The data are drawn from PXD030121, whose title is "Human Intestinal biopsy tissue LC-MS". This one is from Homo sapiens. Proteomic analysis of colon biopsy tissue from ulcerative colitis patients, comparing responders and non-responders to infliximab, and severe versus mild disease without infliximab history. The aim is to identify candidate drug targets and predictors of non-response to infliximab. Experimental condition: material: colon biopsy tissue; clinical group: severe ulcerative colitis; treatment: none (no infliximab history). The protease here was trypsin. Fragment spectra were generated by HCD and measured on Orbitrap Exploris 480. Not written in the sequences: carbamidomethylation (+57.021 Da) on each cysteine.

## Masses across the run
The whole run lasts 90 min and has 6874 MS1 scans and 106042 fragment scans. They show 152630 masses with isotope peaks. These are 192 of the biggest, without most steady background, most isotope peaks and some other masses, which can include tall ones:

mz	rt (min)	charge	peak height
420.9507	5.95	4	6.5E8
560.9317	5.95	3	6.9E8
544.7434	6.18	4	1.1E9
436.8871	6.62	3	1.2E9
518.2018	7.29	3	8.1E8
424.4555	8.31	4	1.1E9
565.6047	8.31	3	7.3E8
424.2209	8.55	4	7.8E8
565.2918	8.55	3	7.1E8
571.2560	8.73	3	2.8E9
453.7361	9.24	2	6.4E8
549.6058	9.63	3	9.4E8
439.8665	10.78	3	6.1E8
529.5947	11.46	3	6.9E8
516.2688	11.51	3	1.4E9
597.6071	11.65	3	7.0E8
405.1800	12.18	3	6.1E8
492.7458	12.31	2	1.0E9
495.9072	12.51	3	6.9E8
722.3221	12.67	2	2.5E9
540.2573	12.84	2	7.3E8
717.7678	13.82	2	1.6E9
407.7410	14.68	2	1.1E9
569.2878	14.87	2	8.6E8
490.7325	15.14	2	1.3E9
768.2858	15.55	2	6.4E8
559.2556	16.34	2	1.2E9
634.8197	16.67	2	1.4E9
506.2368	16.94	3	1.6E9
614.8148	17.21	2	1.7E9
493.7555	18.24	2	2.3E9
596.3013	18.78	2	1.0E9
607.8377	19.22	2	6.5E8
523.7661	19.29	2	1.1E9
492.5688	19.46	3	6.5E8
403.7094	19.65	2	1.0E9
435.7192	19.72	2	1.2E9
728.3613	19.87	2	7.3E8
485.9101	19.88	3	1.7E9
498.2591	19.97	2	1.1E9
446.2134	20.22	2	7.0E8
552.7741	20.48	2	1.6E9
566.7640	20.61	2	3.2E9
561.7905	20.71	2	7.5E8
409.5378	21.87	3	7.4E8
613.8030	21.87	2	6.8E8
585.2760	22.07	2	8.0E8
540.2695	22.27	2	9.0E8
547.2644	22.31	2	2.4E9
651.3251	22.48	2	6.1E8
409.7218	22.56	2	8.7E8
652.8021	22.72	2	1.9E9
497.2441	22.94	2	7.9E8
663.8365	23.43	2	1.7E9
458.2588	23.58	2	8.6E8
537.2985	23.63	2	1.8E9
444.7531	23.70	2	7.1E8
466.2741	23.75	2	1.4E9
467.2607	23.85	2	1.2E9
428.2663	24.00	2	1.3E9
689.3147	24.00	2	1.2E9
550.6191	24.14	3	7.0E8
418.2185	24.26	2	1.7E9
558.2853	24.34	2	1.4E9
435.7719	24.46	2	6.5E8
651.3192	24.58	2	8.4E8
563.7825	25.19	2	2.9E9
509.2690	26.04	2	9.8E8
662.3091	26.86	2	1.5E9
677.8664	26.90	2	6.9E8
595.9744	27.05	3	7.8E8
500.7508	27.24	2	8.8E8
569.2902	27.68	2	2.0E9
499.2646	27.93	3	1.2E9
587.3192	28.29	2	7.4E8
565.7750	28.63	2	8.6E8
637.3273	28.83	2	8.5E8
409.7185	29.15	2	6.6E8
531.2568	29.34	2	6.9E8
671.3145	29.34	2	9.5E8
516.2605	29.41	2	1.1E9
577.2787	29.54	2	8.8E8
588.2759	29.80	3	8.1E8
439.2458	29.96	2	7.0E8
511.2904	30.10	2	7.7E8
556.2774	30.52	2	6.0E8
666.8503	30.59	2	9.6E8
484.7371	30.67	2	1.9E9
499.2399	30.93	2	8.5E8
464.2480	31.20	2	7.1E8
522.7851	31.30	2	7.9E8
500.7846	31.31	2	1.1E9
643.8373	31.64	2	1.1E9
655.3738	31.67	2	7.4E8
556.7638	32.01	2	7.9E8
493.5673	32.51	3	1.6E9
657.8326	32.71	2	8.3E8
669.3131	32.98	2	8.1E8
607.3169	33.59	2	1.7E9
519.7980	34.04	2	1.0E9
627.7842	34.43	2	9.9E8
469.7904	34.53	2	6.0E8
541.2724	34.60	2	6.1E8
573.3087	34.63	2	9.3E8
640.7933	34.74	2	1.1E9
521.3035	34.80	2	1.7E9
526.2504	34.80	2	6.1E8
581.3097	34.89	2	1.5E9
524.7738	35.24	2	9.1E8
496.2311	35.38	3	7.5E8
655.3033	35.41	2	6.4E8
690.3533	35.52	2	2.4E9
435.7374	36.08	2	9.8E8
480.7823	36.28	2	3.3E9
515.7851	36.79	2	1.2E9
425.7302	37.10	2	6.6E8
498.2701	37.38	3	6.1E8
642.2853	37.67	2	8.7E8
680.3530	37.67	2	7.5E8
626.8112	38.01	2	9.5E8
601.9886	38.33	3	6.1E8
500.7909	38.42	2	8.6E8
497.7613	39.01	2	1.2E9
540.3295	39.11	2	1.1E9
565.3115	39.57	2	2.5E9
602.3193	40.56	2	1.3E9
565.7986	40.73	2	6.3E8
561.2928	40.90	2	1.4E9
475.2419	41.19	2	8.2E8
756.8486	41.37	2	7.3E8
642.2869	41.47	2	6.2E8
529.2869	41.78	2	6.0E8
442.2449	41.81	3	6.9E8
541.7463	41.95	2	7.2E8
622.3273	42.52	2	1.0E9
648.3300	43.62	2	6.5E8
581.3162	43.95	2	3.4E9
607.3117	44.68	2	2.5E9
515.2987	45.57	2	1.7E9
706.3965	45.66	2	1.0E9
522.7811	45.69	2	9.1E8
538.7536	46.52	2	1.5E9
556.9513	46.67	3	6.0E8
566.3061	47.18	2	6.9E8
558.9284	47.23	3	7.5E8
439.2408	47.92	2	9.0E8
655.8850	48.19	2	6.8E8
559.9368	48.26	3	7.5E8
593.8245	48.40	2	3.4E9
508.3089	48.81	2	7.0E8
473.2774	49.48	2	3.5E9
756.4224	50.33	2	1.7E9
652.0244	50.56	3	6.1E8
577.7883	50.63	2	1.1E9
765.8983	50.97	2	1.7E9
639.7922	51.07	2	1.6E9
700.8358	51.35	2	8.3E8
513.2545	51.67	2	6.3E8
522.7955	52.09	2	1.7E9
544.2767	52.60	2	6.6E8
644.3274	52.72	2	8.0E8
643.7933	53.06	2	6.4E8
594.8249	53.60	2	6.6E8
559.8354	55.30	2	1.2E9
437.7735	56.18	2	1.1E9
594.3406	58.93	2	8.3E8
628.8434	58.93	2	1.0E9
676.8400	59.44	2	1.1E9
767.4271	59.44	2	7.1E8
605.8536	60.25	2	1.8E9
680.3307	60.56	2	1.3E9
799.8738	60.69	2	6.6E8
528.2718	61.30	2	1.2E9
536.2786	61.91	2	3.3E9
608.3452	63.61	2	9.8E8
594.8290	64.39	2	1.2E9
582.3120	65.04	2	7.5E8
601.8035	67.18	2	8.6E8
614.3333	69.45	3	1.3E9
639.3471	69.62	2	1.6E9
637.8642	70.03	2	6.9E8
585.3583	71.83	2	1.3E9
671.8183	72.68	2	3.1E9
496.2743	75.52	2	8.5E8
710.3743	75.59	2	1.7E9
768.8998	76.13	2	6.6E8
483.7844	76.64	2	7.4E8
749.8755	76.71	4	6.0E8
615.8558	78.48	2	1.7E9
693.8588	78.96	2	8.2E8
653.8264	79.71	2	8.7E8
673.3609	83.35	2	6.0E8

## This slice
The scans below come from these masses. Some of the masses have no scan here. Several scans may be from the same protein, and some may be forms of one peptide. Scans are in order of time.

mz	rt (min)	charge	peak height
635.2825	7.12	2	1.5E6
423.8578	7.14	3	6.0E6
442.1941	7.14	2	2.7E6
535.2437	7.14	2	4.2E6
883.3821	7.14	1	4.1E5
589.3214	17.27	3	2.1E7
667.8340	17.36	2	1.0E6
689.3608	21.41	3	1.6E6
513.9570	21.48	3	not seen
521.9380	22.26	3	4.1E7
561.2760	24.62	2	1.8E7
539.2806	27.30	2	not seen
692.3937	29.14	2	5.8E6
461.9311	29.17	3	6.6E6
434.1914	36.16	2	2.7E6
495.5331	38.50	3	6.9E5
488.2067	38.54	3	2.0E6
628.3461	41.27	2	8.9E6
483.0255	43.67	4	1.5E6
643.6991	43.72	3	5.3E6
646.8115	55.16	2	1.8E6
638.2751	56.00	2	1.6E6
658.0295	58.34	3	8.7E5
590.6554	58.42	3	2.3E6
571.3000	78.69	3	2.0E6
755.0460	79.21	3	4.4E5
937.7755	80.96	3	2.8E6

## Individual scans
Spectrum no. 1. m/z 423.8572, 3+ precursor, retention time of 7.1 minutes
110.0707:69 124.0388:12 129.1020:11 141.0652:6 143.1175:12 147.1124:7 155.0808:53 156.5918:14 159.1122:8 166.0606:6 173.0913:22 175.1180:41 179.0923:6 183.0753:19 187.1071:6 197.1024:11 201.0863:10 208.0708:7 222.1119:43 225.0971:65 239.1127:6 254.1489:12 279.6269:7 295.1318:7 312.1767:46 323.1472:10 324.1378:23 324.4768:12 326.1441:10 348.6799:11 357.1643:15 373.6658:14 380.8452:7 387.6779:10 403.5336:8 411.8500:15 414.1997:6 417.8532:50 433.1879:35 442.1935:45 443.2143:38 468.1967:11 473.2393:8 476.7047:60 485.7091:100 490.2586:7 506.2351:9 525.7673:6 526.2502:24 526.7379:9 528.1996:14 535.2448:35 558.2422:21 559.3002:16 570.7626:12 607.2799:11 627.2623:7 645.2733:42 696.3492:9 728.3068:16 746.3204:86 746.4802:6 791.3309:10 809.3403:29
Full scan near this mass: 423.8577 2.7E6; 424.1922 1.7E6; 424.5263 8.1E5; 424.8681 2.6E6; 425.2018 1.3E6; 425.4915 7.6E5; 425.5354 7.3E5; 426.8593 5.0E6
Peak labels: {"110.0707": "imm(H)", "156.5918": "y2^2", "159.1122": "internal VS-CO", "173.0913": "a2", "175.1180": "y1", "183.0753": "b2-H2O", "187.1071": "internal VS", "197.1024": "internal SH-CO", "201.0863": "b2", "222.1119": "y3^2", "225.0971": "internal SH", "239.1127": "internal HT", "279.6269": "y4^2", "312.1767": "y2", "326.1441": "internal SHT", "357.1643": "y9^3", "373.6658": "y6^2", "380.8452": "y10^3", "417.8532": "precursor-H2O^3", "433.1879": "y7-H2O^2", "442.1935": "y7^2", "443.2143": "y3", "476.7047": "y8-H2O^2", "485.7091": "y8^2", "506.2351": "b5-H2O", "535.2448": "y9^2", "558.2422": "y4", "570.7626": "y10^2", "607.2799": "b6-H2O", "627.2623": "y5-H2O", "645.2733": "y5", "728.3068": "y6-H2O", "746.3204": "y6", "809.3403": "b8-H2O"}
ID: EAVSHTSDMHR
Reliability: secure, 99%

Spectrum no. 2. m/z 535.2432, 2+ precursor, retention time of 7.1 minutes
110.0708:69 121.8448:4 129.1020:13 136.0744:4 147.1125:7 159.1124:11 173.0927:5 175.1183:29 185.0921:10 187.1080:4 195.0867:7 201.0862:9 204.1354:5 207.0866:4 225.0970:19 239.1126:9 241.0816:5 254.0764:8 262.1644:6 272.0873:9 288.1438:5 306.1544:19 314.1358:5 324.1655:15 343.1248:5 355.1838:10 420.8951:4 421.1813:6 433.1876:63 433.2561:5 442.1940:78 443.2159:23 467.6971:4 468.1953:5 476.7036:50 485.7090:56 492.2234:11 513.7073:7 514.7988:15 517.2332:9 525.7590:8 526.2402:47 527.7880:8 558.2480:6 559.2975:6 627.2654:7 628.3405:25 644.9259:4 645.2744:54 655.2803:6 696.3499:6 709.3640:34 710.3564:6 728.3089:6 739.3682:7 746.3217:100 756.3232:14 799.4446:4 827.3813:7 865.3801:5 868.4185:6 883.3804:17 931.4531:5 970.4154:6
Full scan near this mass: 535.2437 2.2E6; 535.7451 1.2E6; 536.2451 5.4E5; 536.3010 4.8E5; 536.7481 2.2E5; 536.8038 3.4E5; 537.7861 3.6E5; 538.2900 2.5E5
Compared with scan 1, this peptide measures about 200.08 Da lighter. The two peak together, so the shorter may have broken off the longer in the ion source. The peaks in common include scan 1's y1, y3, y4, y5, y6, y7^2 and y8^2.
Peak labels: {"110.0708": "imm(H)", "159.1124": "a2", "175.1183": "y1", "187.1080": "b2", "207.0866": "internal SH-H2O", "225.0970": "internal SH", "239.1126": "internal HT", "306.1544": "b3-H2O", "314.1358": "b6^2", "324.1655": "b3", "433.1876": "y7-H2O^2", "442.1940": "y7^2", "443.2159": "y3", "476.7036": "y8-H2O^2", "485.7090": "y8^2", "526.2402": "precursor-H2O^2", "558.2480": "y4", "627.2654": "b6", "645.2744": "y5", "728.3089": "y6-H2O", "746.3217": "y6", "883.3804": "y7", "970.4154": "y8"}
ID: VSHTSDMHR
Reliability: secure, 99%

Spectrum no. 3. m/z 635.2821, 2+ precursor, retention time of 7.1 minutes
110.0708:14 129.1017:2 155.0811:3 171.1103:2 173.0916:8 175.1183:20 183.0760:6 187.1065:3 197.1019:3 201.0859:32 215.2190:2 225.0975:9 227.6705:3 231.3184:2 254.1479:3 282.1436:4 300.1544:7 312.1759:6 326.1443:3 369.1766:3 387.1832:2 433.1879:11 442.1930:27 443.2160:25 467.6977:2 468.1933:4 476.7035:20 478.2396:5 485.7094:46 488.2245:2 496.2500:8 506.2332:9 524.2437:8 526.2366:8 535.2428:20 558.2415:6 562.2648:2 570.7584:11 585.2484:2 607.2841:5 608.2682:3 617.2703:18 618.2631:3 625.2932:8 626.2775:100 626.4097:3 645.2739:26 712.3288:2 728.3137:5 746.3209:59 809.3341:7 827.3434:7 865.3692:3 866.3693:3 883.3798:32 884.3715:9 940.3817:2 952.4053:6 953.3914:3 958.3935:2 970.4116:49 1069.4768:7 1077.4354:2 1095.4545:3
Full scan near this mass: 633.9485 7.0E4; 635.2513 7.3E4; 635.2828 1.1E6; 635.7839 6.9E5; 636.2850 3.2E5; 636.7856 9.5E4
Same neutral mass as scan 1, at another charge and at about the same time. The peaks in common include that scan's y3, y4, y5, y6, y7^2, y8^2, y9^2 and y10^2.
Peak labels: {"110.0708": "imm(H)", "171.1103": "internal AV", "173.0916": "a2", "175.1183": "y1", "183.0760": "b2-H2O", "187.1065": "internal VS", "197.1019": "internal SH-CO", "201.0859": "b2", "225.0975": "internal SH", "282.1436": "b3-H2O", "300.1544": "b3", "312.1759": "y2", "326.1443": "internal SHT", "369.1766": "b4-H2O", "387.1832": "b4", "433.1879": "y7-H2O^2", "442.1930": "y7^2", "443.2160": "y3", "476.7035": "y8-H2O^2", "485.7094": "y8^2", "496.2500": "a5", "506.2332": "b5-H2O", "524.2437": "b5", "526.2366": "y9-H2O^2", "535.2428": "y9^2", "558.2415": "y4", "570.7584": "y10^2", "607.2841": "b6-H2O", "625.2932": "b6", "626.2775": "precursor-H2O^2", "645.2739": "y5", "712.3288": "b7", "728.3137": "y6-H2O", "746.3209": "y6", "809.3341": "b8-H2O", "827.3434": "b8", "865.3692": "y7-H2O", "883.3798": "y7", "940.3817": "b9-H2O", "952.4053": "y8-H2O", "953.3914": "y8-NH3", "958.3935": "b9", "970.4116": "y8", "1069.4768": "y9", "1077.4354": "b10-H2O", "1095.4545": "b10"}
ID: EAVSHTSDMHR
Reliability: secure, 99%

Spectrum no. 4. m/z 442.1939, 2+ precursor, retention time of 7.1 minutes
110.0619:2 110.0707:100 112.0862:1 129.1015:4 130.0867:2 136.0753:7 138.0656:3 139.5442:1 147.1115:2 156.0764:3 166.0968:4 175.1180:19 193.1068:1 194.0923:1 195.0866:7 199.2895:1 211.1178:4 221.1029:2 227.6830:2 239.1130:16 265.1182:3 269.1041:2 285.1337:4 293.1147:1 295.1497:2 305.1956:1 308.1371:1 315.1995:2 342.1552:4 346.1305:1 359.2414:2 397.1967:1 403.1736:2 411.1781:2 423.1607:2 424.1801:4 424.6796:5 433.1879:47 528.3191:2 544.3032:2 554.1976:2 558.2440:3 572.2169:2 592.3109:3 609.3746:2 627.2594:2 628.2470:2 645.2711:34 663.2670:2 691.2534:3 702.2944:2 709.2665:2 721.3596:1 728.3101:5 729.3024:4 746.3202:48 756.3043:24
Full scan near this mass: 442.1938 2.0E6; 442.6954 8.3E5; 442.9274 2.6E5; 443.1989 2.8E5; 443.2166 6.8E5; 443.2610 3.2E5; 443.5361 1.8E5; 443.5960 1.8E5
Compared with scan 2, this peptide measures about 186.10 Da lighter. The two peak together, so the shorter may have broken off the longer in the ion source. Recurring here: that scan's y1, y4, y5 and y6.
Peak labels: {"110.0707": "imm(H)", "112.0862": "imm(R-NH3)", "175.1180": "y1", "211.1178": "a2", "221.1029": "b2-H2O", "239.1130": "b2", "269.1041": "internal MH", "295.1497": "y2-NH3", "308.1371": "b3-H2O", "346.1305": "b6-H2O^2", "423.1607": "b4-H2O", "433.1879": "precursor-H2O^2", "554.1976": "b5-H2O", "558.2440": "y4", "572.2169": "b5", "627.2594": "y5-H2O", "628.2470": "y5-NH3", "645.2711": "y5", "691.2534": "b6-H2O", "709.2665": "b6", "728.3101": "y6-H2O", "729.3024": "y6-NH3", "746.3202": "y6"}
ID: HTSDMHR
Reliability: secure, 98%

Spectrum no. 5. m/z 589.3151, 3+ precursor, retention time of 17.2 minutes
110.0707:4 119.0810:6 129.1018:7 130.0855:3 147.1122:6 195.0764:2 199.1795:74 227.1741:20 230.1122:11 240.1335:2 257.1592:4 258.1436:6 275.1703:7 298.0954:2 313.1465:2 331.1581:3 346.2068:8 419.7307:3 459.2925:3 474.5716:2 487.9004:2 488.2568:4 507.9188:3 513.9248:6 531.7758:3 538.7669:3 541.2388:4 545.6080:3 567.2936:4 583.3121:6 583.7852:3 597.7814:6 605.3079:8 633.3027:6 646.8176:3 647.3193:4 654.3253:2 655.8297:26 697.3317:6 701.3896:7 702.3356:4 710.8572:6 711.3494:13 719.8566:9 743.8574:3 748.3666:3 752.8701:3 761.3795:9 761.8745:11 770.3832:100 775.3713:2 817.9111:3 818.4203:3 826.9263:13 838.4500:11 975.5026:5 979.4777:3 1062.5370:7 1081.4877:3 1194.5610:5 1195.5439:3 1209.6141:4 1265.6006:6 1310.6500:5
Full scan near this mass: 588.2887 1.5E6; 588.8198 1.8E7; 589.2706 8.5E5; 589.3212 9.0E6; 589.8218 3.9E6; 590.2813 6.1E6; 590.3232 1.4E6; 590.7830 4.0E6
Peak labels: {"110.0707": "imm(H)", "129.1018": "y1-H2O", "130.0855": "y1-NH3", "147.1122": "y1", "199.1795": "a2", "227.1741": "b2", "230.1122": "internal TQ", "257.1592": "y2-H2O", "258.1436": "y2-NH3", "275.1703": "y2", "313.1465": "internal TQT-H2O", "331.1581": "internal TQT", "346.2068": "y3", "419.7307": "y7^2", "459.2925": "y4", "488.2568": "y8^2", "513.9248": "y13^3", "531.7758": "y9^2", "583.3121": "precursor-H2O^3", "605.3079": "y10^2", "647.3193": "y11-NH3^2", "654.3253": "b11^2", "655.8297": "y11^2", "701.3896": "y6", "711.3494": "y12-NH3^2", "719.8566": "y12^2", "761.3795": "y13-H2O^2", "761.8745": "y13-NH3^2", "770.3832": "y13^2", "817.9111": "y14-H2O^2", "818.4203": "y14-NH3^2", "826.9263": "y14^2", "838.4500": "y7", "975.5026": "y8", "1062.5370": "y9", "1209.6141": "y10", "1310.6500": "y11"}
ID: LITQTFSHHNQLAQK
Reliability: secure, 99%

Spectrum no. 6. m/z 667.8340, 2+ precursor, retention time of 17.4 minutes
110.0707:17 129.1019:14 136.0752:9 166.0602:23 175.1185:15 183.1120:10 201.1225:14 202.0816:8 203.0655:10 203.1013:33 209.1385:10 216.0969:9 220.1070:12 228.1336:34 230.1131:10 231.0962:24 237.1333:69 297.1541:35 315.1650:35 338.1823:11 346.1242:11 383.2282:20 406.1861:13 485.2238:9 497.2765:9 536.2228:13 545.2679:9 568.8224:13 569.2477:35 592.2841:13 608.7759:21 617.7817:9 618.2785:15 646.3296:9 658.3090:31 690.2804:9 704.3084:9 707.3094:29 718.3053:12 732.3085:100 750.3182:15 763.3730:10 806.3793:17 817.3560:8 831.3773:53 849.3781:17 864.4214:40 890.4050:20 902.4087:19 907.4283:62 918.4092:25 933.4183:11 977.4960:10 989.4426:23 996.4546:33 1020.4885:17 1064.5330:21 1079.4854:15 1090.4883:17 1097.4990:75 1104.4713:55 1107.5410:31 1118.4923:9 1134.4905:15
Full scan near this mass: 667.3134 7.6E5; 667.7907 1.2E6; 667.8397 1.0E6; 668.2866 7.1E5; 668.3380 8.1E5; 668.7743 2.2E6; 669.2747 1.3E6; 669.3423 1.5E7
Peak labels: {"129.1019": "y1-H2O", "228.1336": "b2", "297.1541": "b3-H2O", "315.1650": "b3", "545.2679": "y9-H2O^2", "592.2841": "y4", "690.2804": "y5-NH3", "707.3094": "y5", "806.3793": "y6", "890.4050": "y7-NH3", "907.4283": "y7", "1107.5410": "y9"}
ID: INSITVDNCK(carb)K
Reliability: probable, 90%

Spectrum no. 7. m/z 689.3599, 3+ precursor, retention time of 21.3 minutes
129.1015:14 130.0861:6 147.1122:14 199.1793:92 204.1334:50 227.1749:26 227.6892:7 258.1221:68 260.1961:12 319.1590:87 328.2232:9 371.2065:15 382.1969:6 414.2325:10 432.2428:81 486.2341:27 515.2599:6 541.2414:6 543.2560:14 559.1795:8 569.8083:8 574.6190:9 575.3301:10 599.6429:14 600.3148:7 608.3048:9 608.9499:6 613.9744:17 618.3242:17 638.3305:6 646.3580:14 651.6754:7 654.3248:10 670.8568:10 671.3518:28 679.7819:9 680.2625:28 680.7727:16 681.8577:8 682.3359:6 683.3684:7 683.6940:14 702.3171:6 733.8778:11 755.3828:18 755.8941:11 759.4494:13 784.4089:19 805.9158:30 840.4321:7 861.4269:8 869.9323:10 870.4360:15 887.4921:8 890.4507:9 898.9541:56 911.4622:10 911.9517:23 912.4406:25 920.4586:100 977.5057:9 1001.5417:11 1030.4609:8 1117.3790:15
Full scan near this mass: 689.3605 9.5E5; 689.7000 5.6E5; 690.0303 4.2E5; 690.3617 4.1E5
Against scan 5, this peptide measures about 300.13 Da heavier. Shared peaks include that scan's b2 and b11^2. Shifted by that mass, divided by the ion's charge: scan 5's y6 to 1001.5417 (y8 here), y7^2 to 569.8083 (y9^2 here), y8^2 to 638.3305 (y10^2 here), y9^2 to 681.8577 (y11^2 here), y10^2 to 755.3828 (y12^2 here).
Peak labels: {"199.1793": "a2", "227.1749": "b2", "328.2232": "b3", "569.8083": "y9^2", "575.3301": "y4", "613.9744": "y15^3", "638.3305": "y10^2", "646.3580": "y5", "654.3248": "b11^2", "681.8577": "y11^2", "683.3684": "precursor-H2O^3", "683.6940": "precursor-NH3^3", "755.3828": "y12^2", "759.4494": "y6", "805.9158": "y13^2", "861.4269": "y14-NH3^2", "869.9323": "y14^2", "870.4360": "y14^2 M+1", "887.4921": "y7", "911.4622": "b8-NH3", "911.9517": "y15-NH3^2", "920.4586": "y15^2", "1001.5417": "y8"}
ID: LITQTFSHHNQLAQK(carb)TR
Reliability: probable, 85%

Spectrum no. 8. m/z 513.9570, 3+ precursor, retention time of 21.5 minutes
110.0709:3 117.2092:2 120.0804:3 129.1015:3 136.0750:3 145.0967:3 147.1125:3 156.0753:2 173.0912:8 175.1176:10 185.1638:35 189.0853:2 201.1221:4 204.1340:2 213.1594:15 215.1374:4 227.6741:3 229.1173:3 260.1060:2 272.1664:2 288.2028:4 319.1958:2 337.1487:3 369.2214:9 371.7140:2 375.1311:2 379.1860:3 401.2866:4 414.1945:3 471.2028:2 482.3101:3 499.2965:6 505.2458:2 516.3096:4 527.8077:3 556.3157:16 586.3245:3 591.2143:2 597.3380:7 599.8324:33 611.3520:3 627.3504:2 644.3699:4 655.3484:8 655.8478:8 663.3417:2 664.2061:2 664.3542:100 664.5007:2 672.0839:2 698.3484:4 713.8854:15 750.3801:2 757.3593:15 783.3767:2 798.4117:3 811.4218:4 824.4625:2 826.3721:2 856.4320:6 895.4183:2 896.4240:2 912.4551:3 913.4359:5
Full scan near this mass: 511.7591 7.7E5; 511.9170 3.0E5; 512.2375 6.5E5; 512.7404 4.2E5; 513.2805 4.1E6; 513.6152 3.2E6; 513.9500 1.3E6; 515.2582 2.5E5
Peak labels: {"175.1176": "y1", "185.1638": "a2", "201.1221": "internal SL", "213.1594": "b2", "229.1173": "internal VE", "288.2028": "y2", "371.7140": "y7^2", "499.2965": "y10^2", "527.8077": "y11^2", "556.3157": "y12^2", "586.3245": "y6", "599.8324": "y13^2", "655.3484": "y14-H2O^2", "655.8478": "y14-NH3^2", "664.3542": "y14^2", "713.8854": "y15^2", "824.4625": "y8-NH3"}
ID: LVESGGGVVRPGGSLR
Reliability: secure, 99%

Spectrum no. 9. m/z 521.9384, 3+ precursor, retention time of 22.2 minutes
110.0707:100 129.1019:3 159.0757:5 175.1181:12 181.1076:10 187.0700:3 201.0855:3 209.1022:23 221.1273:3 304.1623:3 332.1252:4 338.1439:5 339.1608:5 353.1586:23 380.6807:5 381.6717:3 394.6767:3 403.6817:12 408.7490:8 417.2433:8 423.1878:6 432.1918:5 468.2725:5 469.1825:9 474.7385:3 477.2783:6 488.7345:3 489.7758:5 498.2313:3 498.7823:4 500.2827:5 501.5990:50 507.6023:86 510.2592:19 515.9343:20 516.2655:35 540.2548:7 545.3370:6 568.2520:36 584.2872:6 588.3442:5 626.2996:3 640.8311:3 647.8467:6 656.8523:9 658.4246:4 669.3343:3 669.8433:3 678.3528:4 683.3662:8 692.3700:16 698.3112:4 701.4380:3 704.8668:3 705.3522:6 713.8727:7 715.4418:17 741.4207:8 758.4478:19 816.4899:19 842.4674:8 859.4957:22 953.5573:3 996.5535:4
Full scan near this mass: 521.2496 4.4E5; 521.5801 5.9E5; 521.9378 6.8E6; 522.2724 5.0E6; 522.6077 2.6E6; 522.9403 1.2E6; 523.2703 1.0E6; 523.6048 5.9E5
Peak labels: {"110.0707": "imm(H)", "159.0757": "internal TG", "175.1181": "y1", "181.1076": "a2", "201.0855": "internal AE", "209.1022": "b2", "304.1623": "y2", "332.1252": "internal AEM", "338.1439": "b3", "353.1586": "b6^2", "394.6767": "b7-H2O^2", "403.6817": "b7^2", "417.2433": "y3", "423.1878": "b8-H2O^2", "432.1918": "b8^2", "469.1825": "b4", "488.7345": "b9^2", "489.7758": "y8-H2O^2", "498.7823": "y8^2", "515.9343": "precursor-H2O^3", "516.2655": "precursor-NH3^3", "540.2548": "a5", "568.2520": "b5", "588.3442": "y4", "669.8433": "y11-NH3^2", "678.3528": "y11^2", "704.8668": "y12-H2O^2", "713.8727": "y12^2", "741.4207": "y6-NH3", "758.4478": "y6", "842.4674": "y7-NH3", "859.4957": "y7", "996.5535": "y8"}
ID: HAEMVHTGLK(carb)LER
Reliability: probable, 90%

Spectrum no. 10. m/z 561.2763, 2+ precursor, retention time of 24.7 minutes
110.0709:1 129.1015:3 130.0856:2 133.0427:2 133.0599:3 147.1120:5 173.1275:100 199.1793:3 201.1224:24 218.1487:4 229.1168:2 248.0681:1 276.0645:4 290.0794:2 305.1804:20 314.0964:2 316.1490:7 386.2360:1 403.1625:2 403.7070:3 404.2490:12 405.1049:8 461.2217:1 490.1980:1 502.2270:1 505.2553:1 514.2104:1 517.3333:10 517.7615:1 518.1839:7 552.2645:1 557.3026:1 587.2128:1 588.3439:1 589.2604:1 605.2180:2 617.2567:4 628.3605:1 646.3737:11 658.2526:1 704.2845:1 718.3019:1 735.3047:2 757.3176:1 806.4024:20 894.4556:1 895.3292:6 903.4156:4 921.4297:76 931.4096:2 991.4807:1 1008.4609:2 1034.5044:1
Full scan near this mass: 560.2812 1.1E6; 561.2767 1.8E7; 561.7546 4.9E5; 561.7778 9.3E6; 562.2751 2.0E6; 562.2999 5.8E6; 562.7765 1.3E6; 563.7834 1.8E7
Peak labels: {"129.1015": "y1-H2O", "130.0856": "y1-NH3", "133.0427": "imm(C(cam))", "147.1120": "y1", "173.1275": "a2", "201.1224": "b2", "218.1487": "y2", "229.1168": "internal LD", "248.0681": "internal DC-CO", "276.0645": "internal DC", "290.0794": "internal CE", "305.1804": "y3", "316.1490": "b3", "386.2360": "y4-H2O", "403.1625": "internal CEI", "403.7070": "y7^2", "404.2490": "y4", "405.1049": "internal DCE", "461.2217": "y8^2", "502.2270": "internal CEIV", "517.3333": "y5", "517.7615": "y9^2", "552.2645": "precursor-H2O^2", "587.2128": "b5-H2O", "605.2180": "b5", "628.3605": "y6-H2O", "646.3737": "y6", "718.3019": "b6", "806.4024": "y7", "903.4156": "y8-H2O", "921.4297": "y8", "1034.5044": "y9"}
ID: SLDCEIVSAK
Reliability: secure, 99%

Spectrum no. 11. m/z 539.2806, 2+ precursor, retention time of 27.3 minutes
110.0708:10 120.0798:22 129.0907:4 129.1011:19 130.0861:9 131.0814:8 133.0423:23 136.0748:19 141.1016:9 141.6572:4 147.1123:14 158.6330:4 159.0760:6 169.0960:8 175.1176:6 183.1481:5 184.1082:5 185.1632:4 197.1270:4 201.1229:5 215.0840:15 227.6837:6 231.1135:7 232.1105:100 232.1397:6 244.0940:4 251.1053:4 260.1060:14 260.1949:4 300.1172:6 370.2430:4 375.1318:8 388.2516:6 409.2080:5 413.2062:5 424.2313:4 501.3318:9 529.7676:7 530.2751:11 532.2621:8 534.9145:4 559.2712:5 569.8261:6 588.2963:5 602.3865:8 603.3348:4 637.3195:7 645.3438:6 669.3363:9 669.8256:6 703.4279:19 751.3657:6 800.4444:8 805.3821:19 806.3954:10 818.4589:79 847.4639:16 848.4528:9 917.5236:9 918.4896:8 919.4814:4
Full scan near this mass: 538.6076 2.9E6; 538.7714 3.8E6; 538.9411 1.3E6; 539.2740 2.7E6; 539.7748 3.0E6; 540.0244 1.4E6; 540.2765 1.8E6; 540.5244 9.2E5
Peak labels: {"129.1011": "y1-H2O", "130.0861": "y1-NH3", "133.0423": "a1", "147.1123": "y1", "232.1105": "a2", "260.1060": "b2", "260.1949": "y2", "370.2430": "y3-H2O", "375.1318": "b3", "388.2516": "y3", "501.3318": "y4", "530.2751": "precursor-H2O^2", "602.3865": "y5", "703.4279": "y6", "800.4444": "y7-H2O", "818.4589": "y7", "917.5236": "y8"}
ID: CVN(deam)TTLQIK
Reliability: secure, 99%

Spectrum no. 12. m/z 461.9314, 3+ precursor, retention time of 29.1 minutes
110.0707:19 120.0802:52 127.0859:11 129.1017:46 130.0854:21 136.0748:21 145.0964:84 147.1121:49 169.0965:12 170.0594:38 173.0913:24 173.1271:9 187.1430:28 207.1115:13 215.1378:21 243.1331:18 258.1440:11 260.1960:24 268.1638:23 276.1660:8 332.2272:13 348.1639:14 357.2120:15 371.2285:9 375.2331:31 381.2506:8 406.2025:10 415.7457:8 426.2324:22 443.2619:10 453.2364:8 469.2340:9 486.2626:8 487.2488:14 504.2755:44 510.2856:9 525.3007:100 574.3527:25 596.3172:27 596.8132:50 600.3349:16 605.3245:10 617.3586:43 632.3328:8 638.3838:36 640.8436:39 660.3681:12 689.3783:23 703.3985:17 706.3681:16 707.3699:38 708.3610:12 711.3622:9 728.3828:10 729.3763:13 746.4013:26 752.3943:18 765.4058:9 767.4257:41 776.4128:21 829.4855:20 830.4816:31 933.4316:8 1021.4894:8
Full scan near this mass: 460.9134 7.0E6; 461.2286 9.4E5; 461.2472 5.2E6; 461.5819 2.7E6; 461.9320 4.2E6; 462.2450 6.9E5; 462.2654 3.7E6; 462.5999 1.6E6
Peak labels: {"129.1017": "y1-H2O", "130.0854": "y1-NH3", "147.1121": "y1", "169.0965": "b3-H2O^2", "258.1440": "b2", "268.1638": "internal PAV", "375.2331": "y3", "381.2506": "internal PAVL", "426.2324": "b4", "486.2626": "y4-H2O", "487.2488": "y4-NH3", "504.2755": "y4", "525.3007": "b5", "600.3349": "y5-NH3", "617.3586": "y5", "638.3838": "b6", "729.3763": "y6-NH3", "746.4013": "y6", "767.4257": "b7"}
ID: KEPAVLELEGK(carb)K
Reliability: probable, 90%

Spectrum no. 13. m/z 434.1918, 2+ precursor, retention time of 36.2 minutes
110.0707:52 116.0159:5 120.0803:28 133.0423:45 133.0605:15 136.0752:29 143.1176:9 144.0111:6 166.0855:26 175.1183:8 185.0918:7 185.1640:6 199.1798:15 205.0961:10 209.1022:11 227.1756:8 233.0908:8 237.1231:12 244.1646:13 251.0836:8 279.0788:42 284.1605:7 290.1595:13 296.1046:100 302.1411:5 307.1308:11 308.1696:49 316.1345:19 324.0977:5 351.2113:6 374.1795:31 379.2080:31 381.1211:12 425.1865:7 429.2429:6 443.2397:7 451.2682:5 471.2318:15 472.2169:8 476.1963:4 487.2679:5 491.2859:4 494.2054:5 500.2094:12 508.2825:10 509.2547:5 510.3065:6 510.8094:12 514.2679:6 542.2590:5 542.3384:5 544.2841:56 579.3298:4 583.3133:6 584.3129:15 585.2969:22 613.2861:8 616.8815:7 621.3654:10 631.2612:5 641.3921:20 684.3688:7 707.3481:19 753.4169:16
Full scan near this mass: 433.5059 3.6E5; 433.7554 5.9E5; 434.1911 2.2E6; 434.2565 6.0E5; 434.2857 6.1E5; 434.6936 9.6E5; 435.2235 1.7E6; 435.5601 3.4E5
Peak labels: {"110.0707": "imm(H)", "120.0803": "imm(F)", "133.0423": "a1", "136.0752": "imm(Y)", "166.0855": "y1", "209.1022": "internal HA", "237.1231": "y2", "296.1046": "a2", "307.1308": "b5-H2O^2", "308.1696": "internal GLH", "316.1345": "b5^2", "324.0977": "b2", "374.1795": "y3", "379.2080": "internal GLHA", "381.1211": "b3", "425.1865": "precursor-H2O^2", "471.2318": "internal YGLH", "476.1963": "b4-H2O", "487.2679": "y4", "494.2054": "b4", "544.2841": "y5", "631.2612": "b5", "707.3481": "y6"}
ID: CYGLHAF
Reliability: secure, 99%

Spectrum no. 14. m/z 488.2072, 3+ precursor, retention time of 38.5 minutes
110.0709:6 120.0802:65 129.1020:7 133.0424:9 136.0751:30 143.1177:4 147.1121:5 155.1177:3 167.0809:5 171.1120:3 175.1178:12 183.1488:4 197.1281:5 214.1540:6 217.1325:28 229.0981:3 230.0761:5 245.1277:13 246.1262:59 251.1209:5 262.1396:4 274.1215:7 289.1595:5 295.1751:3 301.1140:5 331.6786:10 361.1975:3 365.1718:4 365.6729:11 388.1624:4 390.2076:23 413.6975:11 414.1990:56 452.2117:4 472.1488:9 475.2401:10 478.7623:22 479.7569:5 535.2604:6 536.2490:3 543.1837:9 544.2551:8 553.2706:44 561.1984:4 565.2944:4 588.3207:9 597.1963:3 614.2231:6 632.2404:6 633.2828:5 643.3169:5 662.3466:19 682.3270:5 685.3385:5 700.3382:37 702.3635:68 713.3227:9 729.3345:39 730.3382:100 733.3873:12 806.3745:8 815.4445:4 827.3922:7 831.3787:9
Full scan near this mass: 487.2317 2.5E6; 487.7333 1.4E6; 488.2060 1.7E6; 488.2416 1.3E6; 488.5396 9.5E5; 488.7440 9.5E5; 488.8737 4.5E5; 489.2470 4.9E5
Peak labels: {"120.0802": "imm(F)", "136.0751": "imm(Y)", "175.1178": "y1", "274.1215": "internal AAM", "289.1595": "y2", "301.1140": "internal NDA", "390.2076": "y3", "472.1488": "b4-H2O", "535.2604": "y4-H2O", "536.2490": "y4-NH3", "543.1837": "b5-H2O", "553.2706": "y4", "561.1984": "b5", "614.2231": "b6-H2O", "682.3270": "y5-H2O", "700.3382": "y5", "831.3787": "y6"}
ID: EMNDAAMFYTNR
Reliability: secure, 99%

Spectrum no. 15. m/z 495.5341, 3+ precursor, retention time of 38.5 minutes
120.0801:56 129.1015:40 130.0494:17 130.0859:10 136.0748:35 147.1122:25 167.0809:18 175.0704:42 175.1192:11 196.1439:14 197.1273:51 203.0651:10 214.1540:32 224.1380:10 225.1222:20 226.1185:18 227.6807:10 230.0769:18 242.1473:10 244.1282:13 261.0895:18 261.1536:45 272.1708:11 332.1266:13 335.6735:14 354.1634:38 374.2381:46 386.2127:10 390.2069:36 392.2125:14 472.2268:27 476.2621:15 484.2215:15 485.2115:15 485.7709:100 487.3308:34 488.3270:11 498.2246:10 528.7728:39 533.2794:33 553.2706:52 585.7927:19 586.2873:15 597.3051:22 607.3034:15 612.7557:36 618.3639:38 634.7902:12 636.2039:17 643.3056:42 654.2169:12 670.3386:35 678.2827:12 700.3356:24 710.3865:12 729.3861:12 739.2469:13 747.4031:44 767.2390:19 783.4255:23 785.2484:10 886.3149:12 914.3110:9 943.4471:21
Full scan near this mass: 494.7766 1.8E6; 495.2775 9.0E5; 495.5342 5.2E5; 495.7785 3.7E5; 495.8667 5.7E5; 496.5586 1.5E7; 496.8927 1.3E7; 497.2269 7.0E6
Against scan 14, the neutral mass is about 21.98 Da heavier. The peaks in common include scan 14's y1, y3, y4 and y5.
Peak labels: {"120.0801": "imm(F)", "136.0748": "imm(Y)", "175.1192": "y1", "261.0895": "b2", "390.2069": "y3", "553.2706": "y4", "612.7557": "y10^2", "636.2039": "b6-H2O", "654.2169": "b6", "678.2827": "y11^2", "700.3356": "y5", "767.2390": "b7-H2O", "785.2484": "b7", "914.3110": "b8-H2O"}
ID: EMNDAAMFYTNR + a sodium ion in place of a proton (+21.982 Da) (site open)
Reliability: probable, 90%

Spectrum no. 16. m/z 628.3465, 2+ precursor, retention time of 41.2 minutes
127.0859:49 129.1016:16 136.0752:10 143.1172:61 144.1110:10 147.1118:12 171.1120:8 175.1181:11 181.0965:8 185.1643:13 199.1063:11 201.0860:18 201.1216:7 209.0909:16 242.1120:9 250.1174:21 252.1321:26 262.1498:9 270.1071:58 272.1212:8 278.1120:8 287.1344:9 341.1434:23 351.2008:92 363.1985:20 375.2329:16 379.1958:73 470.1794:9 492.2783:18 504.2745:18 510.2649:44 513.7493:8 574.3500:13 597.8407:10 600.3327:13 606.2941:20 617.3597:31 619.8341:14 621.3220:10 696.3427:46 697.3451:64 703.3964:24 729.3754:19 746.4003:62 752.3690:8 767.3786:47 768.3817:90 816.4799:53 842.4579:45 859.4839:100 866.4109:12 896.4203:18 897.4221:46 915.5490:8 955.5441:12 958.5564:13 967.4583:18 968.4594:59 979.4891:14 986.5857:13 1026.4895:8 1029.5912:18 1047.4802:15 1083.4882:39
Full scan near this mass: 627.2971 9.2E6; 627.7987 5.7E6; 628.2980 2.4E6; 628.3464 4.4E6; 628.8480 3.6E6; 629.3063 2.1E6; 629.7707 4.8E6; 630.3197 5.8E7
Compared with scan 12, the neutral mass is about 128.09 Da lighter. Recurring here: that scan's y1, y3, y4, y5 and y6.
Peak labels: {"129.1016": "y1-H2O", "147.1118": "y1", "199.1063": "a2", "209.0909": "b2-H2O", "375.2329": "y3", "379.1958": "b4-H2O", "492.2783": "b5-H2O", "504.2745": "y4", "600.3327": "y5-NH3", "617.3597": "y5", "619.8341": "precursor-NH3^2", "621.3220": "b6-H2O", "729.3754": "y6-NH3", "746.4003": "y6", "842.4579": "y7-NH3", "859.4839": "y7", "958.5564": "y8", "1029.5912": "y9"}
ID: EPAVLELEGK(carb)K
Reliability: probable, 90%

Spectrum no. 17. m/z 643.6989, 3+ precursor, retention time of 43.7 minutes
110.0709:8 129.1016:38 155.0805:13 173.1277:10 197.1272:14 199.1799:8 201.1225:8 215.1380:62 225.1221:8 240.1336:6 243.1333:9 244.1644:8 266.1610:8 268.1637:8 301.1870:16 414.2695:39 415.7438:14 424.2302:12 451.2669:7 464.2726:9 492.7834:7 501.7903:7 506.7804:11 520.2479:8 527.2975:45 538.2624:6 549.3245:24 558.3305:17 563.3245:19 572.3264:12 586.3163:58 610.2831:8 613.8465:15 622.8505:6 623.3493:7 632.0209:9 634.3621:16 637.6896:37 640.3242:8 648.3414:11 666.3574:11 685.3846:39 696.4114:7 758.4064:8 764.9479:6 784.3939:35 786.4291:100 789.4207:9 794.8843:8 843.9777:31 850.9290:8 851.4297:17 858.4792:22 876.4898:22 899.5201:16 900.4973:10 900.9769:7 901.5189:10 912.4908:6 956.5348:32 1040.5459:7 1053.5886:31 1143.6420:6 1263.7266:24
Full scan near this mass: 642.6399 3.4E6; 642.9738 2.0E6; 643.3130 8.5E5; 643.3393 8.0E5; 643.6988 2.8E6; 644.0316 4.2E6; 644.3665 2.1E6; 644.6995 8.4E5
Peak labels: {"110.0709": "imm(H)", "129.1016": "y1-H2O", "155.0805": "internal PG", "173.1277": "internal TV-CO", "201.1225": "internal TV", "215.1380": "a2", "225.1221": "b2-H2O", "243.1333": "b2", "244.1644": "y2", "266.1610": "internal HK", "268.1637": "internal LPG", "301.1870": "y3", "414.2695": "y4", "424.2302": "internal GTHK", "506.7804": "b10-H2O^2", "520.2479": "b5-H2O", "527.2975": "y11^2", "538.2624": "b5", "563.3245": "b11-H2O^2", "572.3264": "b11^2", "586.3163": "y6", "613.8465": "b12-H2O^2", "622.8505": "b12^2", "623.3493": "b12^2 M+1", "637.6896": "precursor-H2O^3", "648.3414": "b6-H2O", "666.3574": "b6", "685.3846": "y7", "696.4114": "y14^2", "758.4064": "b15^2", "764.9479": "y15^2", "786.4291": "y8", "843.9777": "y17^2", "858.4792": "b8-H2O", "876.4898": "b8", "899.5201": "y9", "956.5348": "y10", "1053.5886": "y11", "1143.6420": "b11", "1263.7266": "y13"}
ID: EIGTHKPLPGITVGDIGPK
Reliability: secure, 99%

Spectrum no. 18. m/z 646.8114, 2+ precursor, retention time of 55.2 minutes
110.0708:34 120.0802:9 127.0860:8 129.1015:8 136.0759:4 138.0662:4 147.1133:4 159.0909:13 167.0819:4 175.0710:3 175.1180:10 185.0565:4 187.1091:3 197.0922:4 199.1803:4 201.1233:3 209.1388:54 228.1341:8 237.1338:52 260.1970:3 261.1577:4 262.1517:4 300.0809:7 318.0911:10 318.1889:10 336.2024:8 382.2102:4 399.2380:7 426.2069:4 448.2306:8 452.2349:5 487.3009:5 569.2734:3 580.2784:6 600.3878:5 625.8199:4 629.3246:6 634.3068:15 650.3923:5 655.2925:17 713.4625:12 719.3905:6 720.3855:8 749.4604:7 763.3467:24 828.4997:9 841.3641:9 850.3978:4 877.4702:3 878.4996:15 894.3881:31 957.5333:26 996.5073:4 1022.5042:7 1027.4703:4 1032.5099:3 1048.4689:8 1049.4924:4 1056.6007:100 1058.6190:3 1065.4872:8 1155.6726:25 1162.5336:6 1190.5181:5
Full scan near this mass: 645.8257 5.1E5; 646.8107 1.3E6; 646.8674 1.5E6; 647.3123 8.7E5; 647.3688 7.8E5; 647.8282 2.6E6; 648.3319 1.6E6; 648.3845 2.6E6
Peak labels: {"159.0909": "imm(W)", "175.1180": "y1", "228.1341": "b2", "262.1517": "y2", "382.2102": "b3-NH3", "399.2380": "b3", "448.2306": "y3", "634.3068": "y4", "763.3467": "y5", "894.3881": "y6", "1048.4689": "y7-NH3", "1065.4872": "y7"}
ID: INK(carb)MEWWSR
Reliability: probable, 90%

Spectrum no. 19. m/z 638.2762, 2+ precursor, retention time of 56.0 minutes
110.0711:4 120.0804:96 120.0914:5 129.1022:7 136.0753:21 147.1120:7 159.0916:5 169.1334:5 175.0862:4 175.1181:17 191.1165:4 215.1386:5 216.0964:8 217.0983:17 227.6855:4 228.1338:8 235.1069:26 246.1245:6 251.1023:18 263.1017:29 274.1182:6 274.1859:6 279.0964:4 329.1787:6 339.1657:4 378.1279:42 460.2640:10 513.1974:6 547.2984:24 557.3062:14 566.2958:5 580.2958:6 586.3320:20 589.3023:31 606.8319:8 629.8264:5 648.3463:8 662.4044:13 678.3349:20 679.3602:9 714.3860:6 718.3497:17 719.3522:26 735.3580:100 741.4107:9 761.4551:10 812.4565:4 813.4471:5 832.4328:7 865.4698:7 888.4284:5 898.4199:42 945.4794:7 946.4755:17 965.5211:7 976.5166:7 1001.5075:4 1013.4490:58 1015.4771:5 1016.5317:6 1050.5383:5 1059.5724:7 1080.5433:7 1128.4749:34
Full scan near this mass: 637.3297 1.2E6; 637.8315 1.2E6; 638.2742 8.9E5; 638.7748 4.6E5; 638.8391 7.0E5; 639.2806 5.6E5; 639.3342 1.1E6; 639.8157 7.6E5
Peak labels: {"120.0804": "imm(F)", "136.0753": "imm(Y)", "159.0916": "imm(W)", "175.1181": "y1", "235.1069": "a2", "246.1245": "internal SW-CO", "251.1023": "internal DY-CO", "263.1017": "b2", "274.1182": "internal SW", "274.1859": "y2", "279.0964": "internal DY", "378.1279": "b3", "460.2640": "y3", "547.2984": "y4", "678.3349": "y5", "735.3580": "y6", "898.4199": "y7", "1013.4490": "y8", "1128.4749": "y9"}
ID: FDDYGMSWVR
Reliability: secure, 99%

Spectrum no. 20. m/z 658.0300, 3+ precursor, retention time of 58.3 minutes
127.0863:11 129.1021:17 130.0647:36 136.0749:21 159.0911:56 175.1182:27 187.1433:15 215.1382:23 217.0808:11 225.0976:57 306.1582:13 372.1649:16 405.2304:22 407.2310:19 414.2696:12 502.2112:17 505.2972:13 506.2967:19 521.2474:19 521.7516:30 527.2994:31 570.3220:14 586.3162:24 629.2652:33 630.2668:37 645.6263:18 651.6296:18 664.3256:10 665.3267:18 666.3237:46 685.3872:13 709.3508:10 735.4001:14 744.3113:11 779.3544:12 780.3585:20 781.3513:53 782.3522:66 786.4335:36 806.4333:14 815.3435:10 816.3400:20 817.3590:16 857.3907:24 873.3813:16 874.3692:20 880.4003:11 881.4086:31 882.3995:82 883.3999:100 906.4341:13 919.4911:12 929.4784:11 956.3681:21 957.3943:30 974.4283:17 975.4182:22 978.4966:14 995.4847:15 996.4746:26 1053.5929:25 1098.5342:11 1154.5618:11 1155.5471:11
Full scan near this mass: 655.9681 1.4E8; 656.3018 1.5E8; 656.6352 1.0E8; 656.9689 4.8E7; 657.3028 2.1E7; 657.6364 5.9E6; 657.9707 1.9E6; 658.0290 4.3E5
Peak labels: {"129.1021": "y1-H2O", "215.1382": "a2", "414.2696": "y4", "527.2994": "y11^2", "586.3162": "y6", "685.3872": "y7", "709.3508": "b6", "786.4335": "y8", "919.4911": "b8", "1053.5929": "y11"}
ID: EIGTHK(carb)PLPGITVGDIGPK
Reliability: outside chance, 30%

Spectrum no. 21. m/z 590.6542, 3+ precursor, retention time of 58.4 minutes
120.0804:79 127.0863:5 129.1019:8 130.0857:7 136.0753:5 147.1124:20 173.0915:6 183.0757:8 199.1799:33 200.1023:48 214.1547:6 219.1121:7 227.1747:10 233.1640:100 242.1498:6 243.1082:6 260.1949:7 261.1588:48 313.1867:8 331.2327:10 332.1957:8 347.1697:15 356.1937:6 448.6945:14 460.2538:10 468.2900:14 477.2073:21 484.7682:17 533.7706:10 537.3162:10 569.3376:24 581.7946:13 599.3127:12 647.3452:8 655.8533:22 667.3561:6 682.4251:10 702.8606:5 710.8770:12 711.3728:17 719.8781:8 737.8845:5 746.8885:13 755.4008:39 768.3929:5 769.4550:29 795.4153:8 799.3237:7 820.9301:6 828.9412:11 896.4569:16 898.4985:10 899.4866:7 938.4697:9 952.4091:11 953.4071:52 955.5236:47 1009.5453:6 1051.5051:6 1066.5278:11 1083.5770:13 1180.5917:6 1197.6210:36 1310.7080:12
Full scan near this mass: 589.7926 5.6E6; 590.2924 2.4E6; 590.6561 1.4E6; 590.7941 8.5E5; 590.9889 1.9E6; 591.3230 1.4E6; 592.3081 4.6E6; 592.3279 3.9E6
Peak labels: {"120.0804": "imm(F)", "129.1019": "y1-H2O", "130.0857": "y1-NH3", "147.1124": "y1", "200.1023": "internal AQ", "214.1547": "internal QI-CO", "219.1121": "internal FA", "233.1640": "a2", "242.1498": "internal QI", "243.1082": "internal NQ", "260.1949": "y2", "261.1588": "b2", "313.1867": "internal AQI", "331.2327": "y3", "332.1957": "b3", "347.1697": "internal FAQ", "356.1937": "internal QIN", "460.2538": "b4", "468.2900": "y4", "569.3376": "y5", "599.3127": "y11^2", "647.3452": "y12-NH3^2", "655.8533": "y12^2", "682.4251": "y6", "710.8770": "y13-H2O^2", "711.3728": "y13-H2O^2 M+1", "719.8781": "y13^2", "755.4008": "y14^2", "769.4550": "y7", "828.9412": "y15^2", "898.4985": "y8", "955.5236": "y9", "1083.5770": "y10", "1180.5917": "y11-NH3", "1197.6210": "y11", "1310.7080": "y12"}
ID: LFAQINQGESITHALK
Reliability: secure, 99%

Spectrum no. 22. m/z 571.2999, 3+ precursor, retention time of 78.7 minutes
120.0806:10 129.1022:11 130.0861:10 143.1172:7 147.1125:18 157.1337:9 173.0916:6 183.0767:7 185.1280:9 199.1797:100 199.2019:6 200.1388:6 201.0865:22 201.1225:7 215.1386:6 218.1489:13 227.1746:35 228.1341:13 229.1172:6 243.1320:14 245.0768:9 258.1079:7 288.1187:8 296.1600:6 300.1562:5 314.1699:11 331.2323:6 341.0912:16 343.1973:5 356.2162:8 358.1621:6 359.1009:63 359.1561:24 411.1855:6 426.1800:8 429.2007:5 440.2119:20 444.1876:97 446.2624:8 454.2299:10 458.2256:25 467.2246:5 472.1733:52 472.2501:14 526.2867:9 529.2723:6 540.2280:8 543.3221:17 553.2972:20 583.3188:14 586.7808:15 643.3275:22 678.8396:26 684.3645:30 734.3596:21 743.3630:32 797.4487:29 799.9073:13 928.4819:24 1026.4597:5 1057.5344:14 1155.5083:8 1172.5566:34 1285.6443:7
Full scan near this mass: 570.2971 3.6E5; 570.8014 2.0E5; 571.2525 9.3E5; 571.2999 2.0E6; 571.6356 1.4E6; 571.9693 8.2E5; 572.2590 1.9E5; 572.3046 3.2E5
Peak labels: {"129.1022": "y1-H2O", "130.0861": "y1-NH3", "147.1125": "y1", "157.1337": "internal AL-CO", "173.0916": "internal EA-CO", "183.0767": "internal EA-H2O", "185.1280": "internal AL", "199.1797": "a2", "200.1388": "y2-H2O", "201.0865": "internal EA", "201.1225": "y2-NH3", "215.1386": "internal LT", "218.1489": "y2", "227.1746": "b2", "229.1172": "internal LD", "243.1320": "internal LE", "245.0768": "internal DE", "296.1600": "internal LEA-H2O", "300.1562": "internal ALD", "314.1699": "internal LEA", "331.2323": "y3", "356.2162": "b3", "358.1621": "internal LDE", "446.2624": "y4", "467.2246": "internal LTHD", "529.2723": "y9^2", "583.3188": "y5", "586.7808": "y10^2", "643.3275": "y11^2", "678.8396": "y12^2", "684.3645": "y6", "734.3596": "y13-H2O^2", "743.3630": "y13^2", "797.4487": "y7", "799.9073": "y14^2", "928.4819": "y8", "1057.5344": "y9", "1172.5566": "y10", "1285.6443": "y11"}
ID: LLEALDEMLTHDIAK
Reliability: secure, 99%

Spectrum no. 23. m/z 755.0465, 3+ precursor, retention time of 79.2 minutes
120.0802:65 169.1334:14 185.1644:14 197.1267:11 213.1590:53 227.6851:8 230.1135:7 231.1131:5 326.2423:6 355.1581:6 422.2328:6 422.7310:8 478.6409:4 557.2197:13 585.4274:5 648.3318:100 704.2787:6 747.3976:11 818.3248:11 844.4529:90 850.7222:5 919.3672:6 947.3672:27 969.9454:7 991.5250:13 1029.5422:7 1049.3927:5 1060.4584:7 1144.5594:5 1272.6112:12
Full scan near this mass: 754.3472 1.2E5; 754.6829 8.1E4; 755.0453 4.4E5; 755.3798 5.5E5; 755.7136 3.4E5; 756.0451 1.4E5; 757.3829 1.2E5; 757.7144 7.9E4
Peak labels: {"120.0802": "imm(F)", "169.1334": "internal PV-CO", "185.1644": "a2", "197.1267": "internal PV", "213.1590": "b2", "326.2423": "b3", "355.1581": "internal PEQ", "422.2328": "y3", "422.7310": "y7^2", "557.2197": "internal PTEGGD", "648.3318": "y5", "747.3976": "y6", "844.4529": "y7", "991.5250": "y8", "1272.6112": "b12"}
ID: VLIPTEGGDFNEFPVPEQFK
Reliability: probable, 90%

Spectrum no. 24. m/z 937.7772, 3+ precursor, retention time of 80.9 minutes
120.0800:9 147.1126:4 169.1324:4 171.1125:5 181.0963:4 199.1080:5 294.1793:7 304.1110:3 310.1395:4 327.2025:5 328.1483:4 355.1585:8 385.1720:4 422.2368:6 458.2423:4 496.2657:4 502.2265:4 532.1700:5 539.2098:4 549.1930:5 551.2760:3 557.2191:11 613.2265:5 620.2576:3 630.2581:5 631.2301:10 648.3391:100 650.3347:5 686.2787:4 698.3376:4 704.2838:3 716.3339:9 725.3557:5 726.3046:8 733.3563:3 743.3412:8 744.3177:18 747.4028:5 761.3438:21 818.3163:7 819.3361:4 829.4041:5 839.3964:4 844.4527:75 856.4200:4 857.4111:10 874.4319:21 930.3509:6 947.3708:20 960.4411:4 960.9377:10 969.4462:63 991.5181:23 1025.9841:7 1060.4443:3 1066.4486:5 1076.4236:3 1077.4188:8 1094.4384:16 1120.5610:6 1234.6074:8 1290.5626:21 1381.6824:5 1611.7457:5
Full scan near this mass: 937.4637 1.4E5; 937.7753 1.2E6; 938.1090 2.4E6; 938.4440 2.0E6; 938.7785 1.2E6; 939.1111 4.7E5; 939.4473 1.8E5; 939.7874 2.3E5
Relative to scan 23, this peptide measures about 548.19 Da heavier. The peaks in common include that scan's y3, y5, y6, y7 and y8. Moved by the same mass: that scan's b2 to 761.3438 (b7 here), b3 to 874.4319 (b8 here).
Peak labels: {"120.0800": "imm(F)", "147.1126": "y1", "171.1125": "internal PT-CO", "181.0963": "internal PT-H2O", "199.1080": "internal PT", "294.1793": "y2", "304.1110": "b3", "310.1395": "internal PTE-H2O", "327.2025": "internal NVL", "328.1483": "internal PTE", "355.1585": "internal PEQ", "385.1720": "internal PTEG", "422.2368": "y3", "458.2423": "internal MNVL", "496.2657": "y8^2", "502.2265": "internal PEQF", "532.1700": "b5-NH3", "549.1930": "b5", "551.2760": "y4", "557.2191": "internal PTEGGD", "630.2581": "b6-H2O", "631.2301": "b6-NH3", "648.3391": "y5", "733.3563": "a7", "743.3412": "b7-H2O", "744.3177": "b7-NH3", "747.4028": "y6", "761.3438": "b7", "844.4527": "y7", "856.4200": "b8-H2O", "857.4111": "b8-NH3", "874.4319": "b8", "960.4411": "y17-H2O^2", "960.9377": "y17-NH3^2", "969.4462": "y17^2", "991.5181": "y8", "1025.9841": "y18^2", "1120.5610": "y9", "1234.6074": "y10", "1381.6824": "y11"}
ID: SSEMNVLIPTEGGDFNEFPVPEQFK
Reliability: secure, 99%

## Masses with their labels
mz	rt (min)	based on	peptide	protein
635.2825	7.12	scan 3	EAVSHTSDMHR	CAP1
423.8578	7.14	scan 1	EAVSHTSDMHR	CAP1
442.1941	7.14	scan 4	HTSDMHR	CAP1
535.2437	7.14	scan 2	VSHTSDMHR	CAP1
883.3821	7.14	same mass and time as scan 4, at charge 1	HTSDMHR	CAP1
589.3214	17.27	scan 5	LITQTFSHHNQLAQK	NUDC
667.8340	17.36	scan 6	INSITVDNCK(carb)K	CAP1
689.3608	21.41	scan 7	LITQTFSHHNQLAQK(carb)TR	NUDC
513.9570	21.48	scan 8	LVESGGGVVRPGGSLR	IGHV3-20
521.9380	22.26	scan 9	HAEMVHTGLK(carb)LER	CAP1
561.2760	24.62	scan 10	SLDCEIVSAK	CAP1
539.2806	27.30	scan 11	CVN(deam)TTLQIK	CAP1
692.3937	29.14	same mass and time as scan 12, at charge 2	KEPAVLELEGK(carb)K	CAP1
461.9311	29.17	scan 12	KEPAVLELEGK(carb)K	CAP1
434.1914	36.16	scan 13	CYGLHAF	ACOX1
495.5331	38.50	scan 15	EMNDAAMFYTNR, carrying a sodium ion in place of a proton (+21.982 Da) at an undetermined site	CAP1
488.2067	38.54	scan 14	EMNDAAMFYTNR	CAP1
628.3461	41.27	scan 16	EPAVLELEGK(carb)K	CAP1
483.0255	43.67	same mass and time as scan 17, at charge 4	EIGTHKPLPGITVGDIGPK	ACOX1
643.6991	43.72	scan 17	EIGTHKPLPGITVGDIGPK	ACOX1
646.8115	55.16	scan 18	INK(carb)MEWWSR	NUDC
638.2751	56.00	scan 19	FDDYGMSWVR	IGHV3-20
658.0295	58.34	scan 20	EIGTHK(carb)PLPGITVGDIGPK (only a guess)	ACOX1, if the peptide is right
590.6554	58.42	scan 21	LFAQINQGESITHALK	CAP1
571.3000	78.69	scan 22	LLEALDEMLTHDIAK	EHD2
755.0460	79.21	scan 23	VLIPTEGGDFNEFPVPEQFK	CAP1
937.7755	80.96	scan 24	SSEMNVLIPTEGGDFNEFPVPEQFK	CAP1

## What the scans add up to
- Scans 1, 2, 3, 4, 6, 9, 10, 11, 12, 14, 15, 16, 21, 23 and 24: 13 peptides of Adenylyl cyclase-associated protein 1 (CAP1, Q01518). These scans cover residues 19-29, 72-84, 156-167, 257-272, 317-328, 356-364, 367-377 and 424-458 of its 475 residues.
- Scans 5, 7 and 18: 3 peptides of Nuclear migration protein nudC (NUDC, Q9Y266). These scans cover residues 54-70 and 248-256 of its 331 residues.
- Scans 8 and 19: 2 peptides of Immunoglobulin heavy variable 3-20 (IGHV3-20, A0A0C4DH32). These scans cover residues 23-38 and 48-57 of its 117 residues.
- Scans 13 and 17: 2 peptides of Peroxisomal acyl-coenzyme A oxidase 1 (ACOX1, Q15067). These scans cover residues 199-205 and 211-229 of its 660 residues. Scan 20 may belong here too.